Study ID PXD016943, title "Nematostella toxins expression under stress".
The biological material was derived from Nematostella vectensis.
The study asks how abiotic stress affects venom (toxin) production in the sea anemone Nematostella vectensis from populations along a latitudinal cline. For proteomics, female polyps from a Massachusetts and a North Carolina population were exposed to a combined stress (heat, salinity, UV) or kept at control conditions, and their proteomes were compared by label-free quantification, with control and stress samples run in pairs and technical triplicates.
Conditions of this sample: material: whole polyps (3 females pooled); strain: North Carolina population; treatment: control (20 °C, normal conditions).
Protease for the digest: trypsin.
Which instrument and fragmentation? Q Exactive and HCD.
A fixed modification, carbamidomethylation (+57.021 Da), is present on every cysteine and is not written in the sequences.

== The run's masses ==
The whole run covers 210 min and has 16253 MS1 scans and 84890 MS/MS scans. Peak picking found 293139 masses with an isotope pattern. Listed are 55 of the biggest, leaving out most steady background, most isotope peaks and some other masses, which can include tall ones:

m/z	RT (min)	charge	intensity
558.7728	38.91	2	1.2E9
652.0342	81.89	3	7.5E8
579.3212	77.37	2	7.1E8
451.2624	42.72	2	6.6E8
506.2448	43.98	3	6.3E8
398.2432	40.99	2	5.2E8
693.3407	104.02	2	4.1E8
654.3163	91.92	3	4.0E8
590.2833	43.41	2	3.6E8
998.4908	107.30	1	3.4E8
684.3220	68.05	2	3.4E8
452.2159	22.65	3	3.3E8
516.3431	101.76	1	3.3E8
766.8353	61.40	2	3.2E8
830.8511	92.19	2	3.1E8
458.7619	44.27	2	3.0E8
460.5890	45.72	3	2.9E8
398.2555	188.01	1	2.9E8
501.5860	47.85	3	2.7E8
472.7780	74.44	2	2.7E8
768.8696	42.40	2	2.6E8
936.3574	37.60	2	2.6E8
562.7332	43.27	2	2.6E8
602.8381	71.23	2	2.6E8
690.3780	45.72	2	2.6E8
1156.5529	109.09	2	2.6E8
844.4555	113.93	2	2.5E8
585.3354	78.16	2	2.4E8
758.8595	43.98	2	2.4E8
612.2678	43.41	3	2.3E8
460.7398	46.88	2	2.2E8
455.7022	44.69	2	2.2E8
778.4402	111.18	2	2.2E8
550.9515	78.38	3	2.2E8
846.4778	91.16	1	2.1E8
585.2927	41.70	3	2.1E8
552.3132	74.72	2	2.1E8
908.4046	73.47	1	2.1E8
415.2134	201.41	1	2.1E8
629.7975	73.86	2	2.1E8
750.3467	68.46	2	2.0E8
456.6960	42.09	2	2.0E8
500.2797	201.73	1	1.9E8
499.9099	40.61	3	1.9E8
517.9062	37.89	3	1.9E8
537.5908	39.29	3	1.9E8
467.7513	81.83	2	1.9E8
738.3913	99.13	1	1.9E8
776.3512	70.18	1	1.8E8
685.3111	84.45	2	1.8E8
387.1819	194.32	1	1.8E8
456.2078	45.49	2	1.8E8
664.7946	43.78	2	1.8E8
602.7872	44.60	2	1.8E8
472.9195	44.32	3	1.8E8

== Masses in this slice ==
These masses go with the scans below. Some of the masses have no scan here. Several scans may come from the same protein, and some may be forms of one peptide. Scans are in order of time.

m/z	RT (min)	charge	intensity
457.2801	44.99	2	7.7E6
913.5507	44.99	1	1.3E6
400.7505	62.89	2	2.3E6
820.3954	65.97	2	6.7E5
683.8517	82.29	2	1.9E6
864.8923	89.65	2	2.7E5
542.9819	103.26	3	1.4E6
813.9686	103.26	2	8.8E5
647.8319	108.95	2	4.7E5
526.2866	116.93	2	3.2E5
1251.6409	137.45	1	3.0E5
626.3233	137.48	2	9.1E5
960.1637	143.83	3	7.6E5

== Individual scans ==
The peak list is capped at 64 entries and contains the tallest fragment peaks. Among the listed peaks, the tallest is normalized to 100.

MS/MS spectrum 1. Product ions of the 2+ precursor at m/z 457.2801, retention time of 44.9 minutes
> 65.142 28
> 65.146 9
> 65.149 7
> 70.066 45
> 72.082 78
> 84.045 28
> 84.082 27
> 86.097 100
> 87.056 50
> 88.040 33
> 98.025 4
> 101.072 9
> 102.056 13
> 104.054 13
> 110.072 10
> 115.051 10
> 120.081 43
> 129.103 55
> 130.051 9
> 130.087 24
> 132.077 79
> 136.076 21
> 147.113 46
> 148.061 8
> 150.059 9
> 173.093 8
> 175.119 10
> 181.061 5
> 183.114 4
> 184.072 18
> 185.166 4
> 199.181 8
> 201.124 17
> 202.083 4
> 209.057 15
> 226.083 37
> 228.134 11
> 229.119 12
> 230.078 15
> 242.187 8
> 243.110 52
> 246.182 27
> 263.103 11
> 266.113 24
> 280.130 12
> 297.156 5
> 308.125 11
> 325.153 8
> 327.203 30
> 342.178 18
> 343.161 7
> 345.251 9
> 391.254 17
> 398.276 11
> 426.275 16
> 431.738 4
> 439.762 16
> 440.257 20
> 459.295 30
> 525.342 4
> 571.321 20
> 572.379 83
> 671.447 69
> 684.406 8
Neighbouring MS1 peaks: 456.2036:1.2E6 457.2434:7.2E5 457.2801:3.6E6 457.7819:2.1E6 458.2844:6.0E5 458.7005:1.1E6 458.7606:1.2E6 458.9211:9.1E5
Interpretation: NQVLNVVK 0.99
From: Acyl carrier protein (NEMVEDRAFT_v1g236403, A7RJH5)
Peak assignments: 86.097 = imm(L/I), 572.379 = y5, 72.082 = imm(V), 671.447 = y6, 129.103 = y1-H2O, 243.110 = b2, 87.056 = a1, 147.113 = y1, 226.083 = b2-NH3, 459.295 = y4, 327.203 = internal-VLN, 84.045 = imm(Q-NH3), 246.182 = y2, 84.082 = imm(K-NH3), 130.087 = y1-NH3, 342.178 = b3, 426.275 = internal-VLNV, 228.134 = internal-QV, 345.251 = y3, 101.072 = imm(Q), 325.153 = b3-NH3

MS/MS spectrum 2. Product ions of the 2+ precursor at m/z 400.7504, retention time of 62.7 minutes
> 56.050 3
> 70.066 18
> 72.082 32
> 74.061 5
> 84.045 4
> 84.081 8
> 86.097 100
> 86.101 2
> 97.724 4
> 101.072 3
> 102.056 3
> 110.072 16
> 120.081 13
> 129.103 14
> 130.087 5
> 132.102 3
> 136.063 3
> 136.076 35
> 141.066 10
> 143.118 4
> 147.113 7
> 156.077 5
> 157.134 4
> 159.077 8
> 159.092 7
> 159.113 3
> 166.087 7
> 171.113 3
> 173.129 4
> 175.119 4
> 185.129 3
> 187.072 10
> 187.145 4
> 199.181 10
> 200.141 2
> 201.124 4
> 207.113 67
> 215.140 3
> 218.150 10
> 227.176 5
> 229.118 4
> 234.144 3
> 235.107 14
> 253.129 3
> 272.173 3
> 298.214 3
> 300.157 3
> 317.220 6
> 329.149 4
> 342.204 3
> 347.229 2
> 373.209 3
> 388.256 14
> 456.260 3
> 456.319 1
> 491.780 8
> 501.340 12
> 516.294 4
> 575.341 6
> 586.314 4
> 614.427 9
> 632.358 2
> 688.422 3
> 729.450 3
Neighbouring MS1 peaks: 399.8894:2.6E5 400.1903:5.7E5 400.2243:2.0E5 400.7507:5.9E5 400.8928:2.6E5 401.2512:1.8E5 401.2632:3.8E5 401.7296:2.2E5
Interpretation: unidentified

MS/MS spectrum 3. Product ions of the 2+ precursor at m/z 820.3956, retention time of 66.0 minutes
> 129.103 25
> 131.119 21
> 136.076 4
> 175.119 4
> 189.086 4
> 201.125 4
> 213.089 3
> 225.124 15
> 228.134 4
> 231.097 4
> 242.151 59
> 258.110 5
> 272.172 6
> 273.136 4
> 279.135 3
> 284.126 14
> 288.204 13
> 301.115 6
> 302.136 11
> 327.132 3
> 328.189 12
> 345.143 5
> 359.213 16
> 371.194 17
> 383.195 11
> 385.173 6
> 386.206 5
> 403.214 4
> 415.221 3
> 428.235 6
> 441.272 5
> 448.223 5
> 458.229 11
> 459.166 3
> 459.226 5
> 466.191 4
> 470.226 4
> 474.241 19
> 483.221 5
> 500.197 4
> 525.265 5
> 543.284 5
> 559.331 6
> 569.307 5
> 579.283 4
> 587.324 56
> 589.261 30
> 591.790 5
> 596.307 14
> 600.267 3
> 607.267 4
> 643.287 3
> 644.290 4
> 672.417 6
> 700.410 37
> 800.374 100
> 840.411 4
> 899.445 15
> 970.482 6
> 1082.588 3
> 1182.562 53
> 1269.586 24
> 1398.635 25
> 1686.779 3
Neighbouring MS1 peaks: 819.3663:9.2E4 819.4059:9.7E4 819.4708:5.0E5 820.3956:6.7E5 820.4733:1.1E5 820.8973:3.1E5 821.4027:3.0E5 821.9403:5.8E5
Interpretation: LQESPDAVPNGEMPR 0.99
From: DNA replication licensing factor MCM5 (NEMVEDRAFT_v1g238608, A7RIT1)
Peak assignments: 800.374 = y7, 242.151 = b2, 1182.562 = y11, 1398.635 = y13, 1269.586 = y12, 371.194 = b3, 225.124 = b2-NH3, 899.445 = y8, 284.126 = internal-PDA, 383.195 = internal-PDAV, 458.229 = b4, 272.172 = y2, 301.115 = internal-NGE, 970.482 = y9, 345.143 = internal-QES, 258.110 = internal-QE, 591.790 = y11^2, 840.411 = b8, 403.214 = y3, 175.119 = y1, 213.089 = internal-PD, 327.132 = internal-QES-H2O

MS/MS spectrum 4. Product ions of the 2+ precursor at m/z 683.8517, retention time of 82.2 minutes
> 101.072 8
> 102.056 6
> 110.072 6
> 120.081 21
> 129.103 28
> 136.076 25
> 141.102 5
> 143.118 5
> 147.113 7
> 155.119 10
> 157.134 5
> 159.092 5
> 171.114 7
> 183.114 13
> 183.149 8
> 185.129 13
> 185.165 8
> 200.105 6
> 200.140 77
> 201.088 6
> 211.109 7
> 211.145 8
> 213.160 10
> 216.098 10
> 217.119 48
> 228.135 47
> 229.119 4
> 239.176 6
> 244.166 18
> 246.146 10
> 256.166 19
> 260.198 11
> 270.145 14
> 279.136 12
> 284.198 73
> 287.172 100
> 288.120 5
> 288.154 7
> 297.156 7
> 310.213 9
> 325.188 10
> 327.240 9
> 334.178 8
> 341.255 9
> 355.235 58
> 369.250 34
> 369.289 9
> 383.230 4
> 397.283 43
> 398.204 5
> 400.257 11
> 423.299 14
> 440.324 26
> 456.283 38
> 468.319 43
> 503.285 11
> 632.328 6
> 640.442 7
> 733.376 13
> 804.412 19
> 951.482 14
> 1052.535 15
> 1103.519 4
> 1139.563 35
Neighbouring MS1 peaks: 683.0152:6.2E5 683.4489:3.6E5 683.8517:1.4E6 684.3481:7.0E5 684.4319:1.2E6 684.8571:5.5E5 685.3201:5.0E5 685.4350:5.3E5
Interpretation: NLSTFATEGADLK 0.99
From: DJ-1/PfpI domain-containing protein (NEMVEDRAFT_v1g176647, A7T5R8)
Peak assignments: 287.172 = a3, 200.140 = a2, 228.135 = b2, 1139.563 = y11, 129.103 = y1-H2O, 120.081 = imm(F), 804.412 = y8, 1052.535 = y10, 951.482 = y9, 733.376 = y7, 260.198 = y2, 503.285 = y5, 297.156 = b3-H2O, 211.109 = b2-NH3, 147.113 = y1, 632.328 = y6, 102.056 = imm(E), 288.120 = internal-TEG, 398.204 = b4-H2O

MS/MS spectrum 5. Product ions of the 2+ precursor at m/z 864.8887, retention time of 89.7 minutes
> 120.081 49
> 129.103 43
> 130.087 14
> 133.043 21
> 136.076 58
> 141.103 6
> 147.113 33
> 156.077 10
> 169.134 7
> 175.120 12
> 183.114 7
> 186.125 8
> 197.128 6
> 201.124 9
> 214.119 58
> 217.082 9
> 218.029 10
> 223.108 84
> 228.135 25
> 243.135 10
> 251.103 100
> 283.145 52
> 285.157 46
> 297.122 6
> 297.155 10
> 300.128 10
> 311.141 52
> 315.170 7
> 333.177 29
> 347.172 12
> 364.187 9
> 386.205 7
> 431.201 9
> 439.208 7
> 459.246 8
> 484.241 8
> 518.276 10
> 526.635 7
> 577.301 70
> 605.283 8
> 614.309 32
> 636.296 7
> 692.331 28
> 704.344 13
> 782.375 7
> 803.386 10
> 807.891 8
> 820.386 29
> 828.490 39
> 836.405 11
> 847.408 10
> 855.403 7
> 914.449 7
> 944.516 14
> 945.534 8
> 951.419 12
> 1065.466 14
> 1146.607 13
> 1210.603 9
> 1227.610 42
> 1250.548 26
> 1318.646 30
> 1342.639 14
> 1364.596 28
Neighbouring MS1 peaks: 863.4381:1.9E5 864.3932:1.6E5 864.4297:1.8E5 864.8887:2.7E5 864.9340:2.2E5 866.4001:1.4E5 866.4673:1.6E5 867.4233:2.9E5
Interpretation: SYLN(+0.98)GQNMQDPFGEK 0.60 or SYLNGQNMQDPFGEK via the M+1 peak 0.30
From: Ubiquitin-conjugating enzyme E2 Z (NEMVEDRAFT_v1g158438, A7RGR4)
Peak assignments (top candidate): 251.103 = b2, 223.108 = a2, 577.301 = y5, 136.076 = imm(Y), 120.081 = imm(F), 129.103 = y1-H2O, 147.113 = y1, 333.177 = y3, 820.386 = y7, 692.331 = y6, 1250.548 = y11, 130.087 = y1-NH3, 1065.466 = y9, 951.419 = y8, 300.128 = internal-GQN, 364.187 = b3, 315.170 = y3-H2O

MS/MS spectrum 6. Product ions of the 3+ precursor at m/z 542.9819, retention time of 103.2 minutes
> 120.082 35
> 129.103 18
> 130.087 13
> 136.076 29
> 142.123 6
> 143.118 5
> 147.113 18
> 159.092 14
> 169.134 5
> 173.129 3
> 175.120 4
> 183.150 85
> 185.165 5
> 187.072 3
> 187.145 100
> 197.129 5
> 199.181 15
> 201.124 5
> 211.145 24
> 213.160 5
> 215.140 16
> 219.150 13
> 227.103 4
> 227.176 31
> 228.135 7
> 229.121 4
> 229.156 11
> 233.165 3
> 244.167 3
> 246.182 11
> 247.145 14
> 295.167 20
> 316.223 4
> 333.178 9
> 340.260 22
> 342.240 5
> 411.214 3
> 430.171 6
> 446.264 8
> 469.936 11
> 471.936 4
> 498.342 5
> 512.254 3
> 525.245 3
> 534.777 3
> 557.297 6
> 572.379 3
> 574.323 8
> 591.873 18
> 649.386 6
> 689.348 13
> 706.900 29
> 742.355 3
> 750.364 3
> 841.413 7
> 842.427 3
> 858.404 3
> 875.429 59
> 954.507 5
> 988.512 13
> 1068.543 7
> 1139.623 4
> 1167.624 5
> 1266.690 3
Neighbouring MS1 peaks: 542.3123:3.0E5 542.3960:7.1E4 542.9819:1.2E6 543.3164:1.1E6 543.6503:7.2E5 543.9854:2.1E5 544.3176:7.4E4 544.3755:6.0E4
Compared with scan 1, this peptide measures about 713.38 Da heavier. Shared peaks include scan 1's y1, y2 and y5.
Interpretation: TIDDLRNQVLNVVK 0.99
From: Acyl carrier protein (NEMVEDRAFT_v1g236403, A7RJH5)
Peak assignments: 187.145 = a2, 706.900 = y12^2, 147.113 = y1, 129.103 = y1-H2O, 591.873 = y10^2, 215.140 = b2, 130.087 = y1-NH3, 246.182 = y2, 229.156 = y2-NH3, 649.386 = y11^2, 197.129 = b2-H2O, 173.129 = y3^2, 572.379 = y5

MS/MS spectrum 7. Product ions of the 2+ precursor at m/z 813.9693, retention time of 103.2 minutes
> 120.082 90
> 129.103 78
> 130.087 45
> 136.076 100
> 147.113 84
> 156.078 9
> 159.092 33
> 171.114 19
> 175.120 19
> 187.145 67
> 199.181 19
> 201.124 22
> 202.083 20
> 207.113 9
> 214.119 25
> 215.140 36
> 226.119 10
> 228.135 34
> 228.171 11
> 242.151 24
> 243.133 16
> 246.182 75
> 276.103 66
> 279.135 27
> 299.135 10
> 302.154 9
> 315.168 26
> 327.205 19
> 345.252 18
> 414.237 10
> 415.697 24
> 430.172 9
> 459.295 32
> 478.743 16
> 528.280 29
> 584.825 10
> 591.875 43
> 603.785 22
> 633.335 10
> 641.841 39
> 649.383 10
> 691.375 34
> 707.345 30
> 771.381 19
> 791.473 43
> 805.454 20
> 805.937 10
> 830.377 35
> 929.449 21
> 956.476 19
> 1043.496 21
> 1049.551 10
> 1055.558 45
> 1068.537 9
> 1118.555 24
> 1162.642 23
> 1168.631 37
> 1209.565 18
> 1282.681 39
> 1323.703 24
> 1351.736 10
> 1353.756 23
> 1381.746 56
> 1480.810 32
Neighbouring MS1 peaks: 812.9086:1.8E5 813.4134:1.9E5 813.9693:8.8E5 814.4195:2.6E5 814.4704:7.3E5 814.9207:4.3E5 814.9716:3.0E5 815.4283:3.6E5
Same neutral mass as scan 6, in a different charge state and at about the same time. Shared peaks include scan 6's b2, y1, y2, y10^2 and y11^2.
Interpretation: TIDDLRNQVLNVVK 0.99
From: Acyl carrier protein (NEMVEDRAFT_v1g236403, A7RJH5)
Peak assignments: 147.113 = y1, 129.103 = y1-H2O, 246.182 = y2, 187.145 = a2, 1381.746 = b12, 130.087 = y1-NH3, 1055.558 = b9, 591.875 = y10^2, 641.841 = b11^2, 1282.681 = b11, 1168.631 = b10, 215.140 = b2, 691.375 = b12^2, 228.135 = internal-QV, 1480.810 = b13, 459.295 = y4, 528.280 = b9^2, 214.119 = internal-NV, 1353.756 = a12, 805.454 = p-NH3^2, 956.476 = b8, 327.205 = internal-VLN, 345.252 = y3, 478.743 = b8^2, 228.171 = y2-H2O, 633.335 = b11-NH3^2, 649.383 = y11^2, 584.825 = b10^2

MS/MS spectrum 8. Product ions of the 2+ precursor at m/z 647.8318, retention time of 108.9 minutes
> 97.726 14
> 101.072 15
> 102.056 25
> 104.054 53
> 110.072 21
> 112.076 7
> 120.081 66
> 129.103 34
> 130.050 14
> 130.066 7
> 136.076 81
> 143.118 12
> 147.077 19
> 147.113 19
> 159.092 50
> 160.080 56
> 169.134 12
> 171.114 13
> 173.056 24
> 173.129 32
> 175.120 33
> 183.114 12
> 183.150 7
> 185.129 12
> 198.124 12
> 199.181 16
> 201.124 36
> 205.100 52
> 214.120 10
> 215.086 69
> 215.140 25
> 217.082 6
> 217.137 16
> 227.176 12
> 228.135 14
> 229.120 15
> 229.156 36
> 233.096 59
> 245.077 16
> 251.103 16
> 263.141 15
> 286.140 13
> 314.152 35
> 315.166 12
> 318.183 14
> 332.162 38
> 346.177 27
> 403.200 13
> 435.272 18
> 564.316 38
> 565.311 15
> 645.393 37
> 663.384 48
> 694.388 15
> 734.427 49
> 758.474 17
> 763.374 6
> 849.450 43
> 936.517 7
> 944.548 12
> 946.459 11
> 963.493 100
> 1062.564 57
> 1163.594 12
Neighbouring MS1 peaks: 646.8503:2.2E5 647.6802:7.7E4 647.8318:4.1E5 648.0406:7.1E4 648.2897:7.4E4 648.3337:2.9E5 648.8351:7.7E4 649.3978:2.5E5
Interpretation: MTVNDAVEFLR 0.99
From: Acyl carrier protein (NEMVEDRAFT_v1g236403, A7RJH5)
Peak assignments: 963.493 = y8, 215.086 = b2-H2O, 120.081 = imm(F), 233.096 = b2, 1062.564 = y9, 104.054 = imm(M), 205.100 = a2, 734.427 = y6, 663.384 = y5, 849.450 = y7, 332.162 = b3, 564.316 = y4, 201.124 = internal-TV, 314.152 = b3-H2O, 175.120 = y1, 173.129 = internal-TV-CO, 102.056 = imm(E), 435.272 = y3, 229.120 = internal-VE, 286.140 = internal-DAV, 171.114 = internal-AV, 315.166 = internal-TVN, 143.118 = internal-AV-CO, 183.114 = internal-TV-H2O, 946.459 = y8-NH3, 214.120 = internal-VN

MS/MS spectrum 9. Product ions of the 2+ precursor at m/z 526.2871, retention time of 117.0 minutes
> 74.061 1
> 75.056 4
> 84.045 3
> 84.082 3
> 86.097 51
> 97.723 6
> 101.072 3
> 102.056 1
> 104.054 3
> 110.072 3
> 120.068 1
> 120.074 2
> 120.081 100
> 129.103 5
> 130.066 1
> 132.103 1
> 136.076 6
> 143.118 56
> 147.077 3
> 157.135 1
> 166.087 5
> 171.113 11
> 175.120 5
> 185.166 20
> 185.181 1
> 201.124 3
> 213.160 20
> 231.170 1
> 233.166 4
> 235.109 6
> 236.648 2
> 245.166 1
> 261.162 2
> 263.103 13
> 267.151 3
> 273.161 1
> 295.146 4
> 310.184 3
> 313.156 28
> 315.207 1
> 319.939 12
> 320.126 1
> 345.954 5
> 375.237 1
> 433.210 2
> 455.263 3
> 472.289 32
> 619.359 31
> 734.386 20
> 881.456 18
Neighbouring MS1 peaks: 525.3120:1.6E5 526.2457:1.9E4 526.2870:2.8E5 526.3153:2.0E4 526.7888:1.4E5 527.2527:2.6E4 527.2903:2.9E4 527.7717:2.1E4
Interpretation: GIFDFPSIR 0.99
From: Ubiquitin-conjugating enzyme E2 Z (NEMVEDRAFT_v1g158438, A7RGR4)
Peak assignments: 120.081 = imm(F), 143.118 = a2, 86.097 = imm(L/I), 472.289 = y4, 619.359 = y5, 734.386 = y6, 881.456 = y7, 263.103 = internal-FD, 171.113 = b2, 235.109 = internal-FD-CO, 175.120 = y1, 233.166 = internal-IF-CO, 201.124 = internal-SI, 455.263 = y4-NH3, 310.184 = y5^2, 236.648 = y4^2, 261.162 = internal-IF, 433.210 = b4, 375.237 = y3

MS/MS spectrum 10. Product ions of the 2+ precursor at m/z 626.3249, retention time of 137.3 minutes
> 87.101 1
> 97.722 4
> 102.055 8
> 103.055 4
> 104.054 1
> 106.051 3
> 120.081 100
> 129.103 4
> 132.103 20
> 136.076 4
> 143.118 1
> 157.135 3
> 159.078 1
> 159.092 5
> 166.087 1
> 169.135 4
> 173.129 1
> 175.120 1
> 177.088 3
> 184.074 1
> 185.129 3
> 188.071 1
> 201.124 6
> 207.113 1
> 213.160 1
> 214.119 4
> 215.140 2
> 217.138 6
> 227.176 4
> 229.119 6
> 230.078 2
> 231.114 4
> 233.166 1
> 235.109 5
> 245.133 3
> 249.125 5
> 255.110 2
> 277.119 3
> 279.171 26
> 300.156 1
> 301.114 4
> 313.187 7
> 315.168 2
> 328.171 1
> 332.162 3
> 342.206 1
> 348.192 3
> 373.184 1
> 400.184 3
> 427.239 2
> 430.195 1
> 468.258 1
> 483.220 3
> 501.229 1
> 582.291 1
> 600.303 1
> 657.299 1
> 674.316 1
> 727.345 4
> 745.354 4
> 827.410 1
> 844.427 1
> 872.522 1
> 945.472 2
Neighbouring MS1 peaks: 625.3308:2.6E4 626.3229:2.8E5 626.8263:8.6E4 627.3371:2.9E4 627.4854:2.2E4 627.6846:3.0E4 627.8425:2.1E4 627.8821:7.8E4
Interpretation: IMTVNDAVEFL 0.99
From: Acyl carrier protein (NEMVEDRAFT_v1g236403, A7RJH5)
Peak assignments: 120.081 = imm(F), 279.171 = y2, 132.103 = y1, 102.055 = imm(E), 217.138 = a2, 229.119 = internal-VE, 201.124 = internal-TV, 249.125 = internal-EF-CO, 214.119 = internal-VN, 745.354 = b7, 727.345 = b7-H2O, 301.114 = internal-NDA, 400.184 = internal-VNDA, 245.133 = b2, 277.119 = internal-EF, 427.239 = b4-H2O, 230.078 = internal-ND, 315.168 = internal-TVN, 844.427 = b8, 300.156 = internal-AVE, 328.171 = b3-H2O, 104.054 = imm(M), 430.195 = internal-TVND, 674.316 = b6, 657.299 = b6-NH3, 173.129 = internal-TV-CO

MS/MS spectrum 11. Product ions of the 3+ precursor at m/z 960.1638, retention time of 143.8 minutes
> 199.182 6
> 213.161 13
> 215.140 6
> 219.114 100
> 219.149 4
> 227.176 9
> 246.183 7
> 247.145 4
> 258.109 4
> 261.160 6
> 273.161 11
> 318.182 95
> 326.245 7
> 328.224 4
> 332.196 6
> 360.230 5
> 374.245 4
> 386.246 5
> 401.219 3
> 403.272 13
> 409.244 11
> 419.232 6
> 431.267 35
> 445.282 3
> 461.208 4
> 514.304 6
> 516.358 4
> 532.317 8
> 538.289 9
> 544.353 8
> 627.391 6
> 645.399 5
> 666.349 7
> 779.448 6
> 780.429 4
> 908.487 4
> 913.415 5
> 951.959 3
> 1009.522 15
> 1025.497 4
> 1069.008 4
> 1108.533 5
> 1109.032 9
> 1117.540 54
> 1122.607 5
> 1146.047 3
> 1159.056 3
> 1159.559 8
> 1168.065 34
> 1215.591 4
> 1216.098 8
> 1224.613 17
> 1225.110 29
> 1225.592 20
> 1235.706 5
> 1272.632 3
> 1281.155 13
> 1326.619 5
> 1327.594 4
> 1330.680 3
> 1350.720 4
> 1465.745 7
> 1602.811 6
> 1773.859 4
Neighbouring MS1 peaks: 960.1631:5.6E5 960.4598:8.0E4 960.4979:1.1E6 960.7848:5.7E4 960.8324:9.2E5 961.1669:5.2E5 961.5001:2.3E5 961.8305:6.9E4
Interpretation: AFVILTPSFEGNHDDLITELQEYVK 0.99
From: medium-chain acyl-CoA ligase (NEMVEDRAFT_v1g148411, A7T6Z5)
Peak assignments: 219.114 = b2, 318.182 = b3, 1117.540 = y19^2, 431.267 = b4, 1168.065 = y20^2, 1225.110 = y21^2 13C, 1224.613 = y21^2, 1009.522 = y8, 1281.155 = y22^2, 213.161 = internal-VI, 403.272 = a4, 409.244 = y3, 538.289 = y4, 227.176 = internal-IL, 1109.032 = y19-NH3^2, 1159.559 = y20-NH3^2, 544.353 = b5, 1216.098 = y21-NH3^2, 246.183 = y2, 666.349 = y5, 1465.745 = y12, 326.245 = internal-VIL, 199.182 = internal-IL-CO, 215.140 = internal-LT, 627.391 = b6-H2O, 1602.811 = y13, 645.399 = b6, 1108.533 = y19-H2O^2, 1235.706 = y10, 1122.607 = y9, 360.230 = internal-FVI, 219.149 = internal-FV-CO, 247.145 = internal-FV, 461.208 = internal-PSFE, 908.487 = y7, 1350.720 = y11, 1215.591 = y21-H2O^2, 258.109 = internal-QE, 1025.497 = y17^2, 516.358 = a5, 1773.859 = y15, 1069.008 = y18^2, 328.224 = internal-ILT, 1272.632 = y22-NH3^2, 1330.680 = y23^2, 1159.056 = y20-H2O^2, 951.959 = y16^2

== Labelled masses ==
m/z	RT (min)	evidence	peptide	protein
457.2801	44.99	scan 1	NQVLNVVK	Acyl carrier protein (A7RJH5)
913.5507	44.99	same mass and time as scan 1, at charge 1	NQVLNVVK	Acyl carrier protein (A7RJH5)
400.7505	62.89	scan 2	no label	-
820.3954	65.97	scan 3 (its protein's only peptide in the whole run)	LQESPDAVPNGEMPR	DNA replication licensing factor MCM5 (A7RIT1) (rests on one peptide)
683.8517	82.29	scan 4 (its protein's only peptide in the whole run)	NLSTFATEGADLK	DJ-1/PfpI domain-containing protein (A7T5R8) (rests on one peptide)
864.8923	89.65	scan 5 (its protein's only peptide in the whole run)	SYLN(+0.98)GQNMQDPFGEK (uncertain)	Ubiquitin-conjugating enzyme E2 Z (A7RGR4) (rests on one peptide)
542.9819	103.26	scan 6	TIDDLRNQVLNVVK	Acyl carrier protein (A7RJH5)
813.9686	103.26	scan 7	TIDDLRNQVLNVVK	Acyl carrier protein (A7RJH5)
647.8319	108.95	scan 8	MTVNDAVEFLR	Acyl carrier protein (A7RJH5)
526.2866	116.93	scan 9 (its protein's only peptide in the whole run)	GIFDFPSIR	Ubiquitin-conjugating enzyme E2 Z (A7RGR4) (rests on one peptide)
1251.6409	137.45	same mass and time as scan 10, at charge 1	IMTVNDAVEFL	Acyl carrier protein (A7RJH5)
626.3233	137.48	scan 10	IMTVNDAVEFL	Acyl carrier protein (A7RJH5)
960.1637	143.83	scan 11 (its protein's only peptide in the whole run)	AFVILTPSFEGNHDDLITELQEYVK	medium-chain acyl-CoA ligase (A7T6Z5) (rests on one peptide)

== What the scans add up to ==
- Scans 1, 6, 7, 8 and 10: 4 peptides of Acyl carrier protein (NEMVEDRAFT_v1g236403, A7RJH5). These scans cover residues 69-82 and 132-143 of its 149 residues.
- Scans 5 and 9: 2 peptides of Ubiquitin-conjugating enzyme E2 Z (NEMVEDRAFT_v1g158438, A7RGR4). These scans cover residues 220-234 and 236-244 of its 274 residues.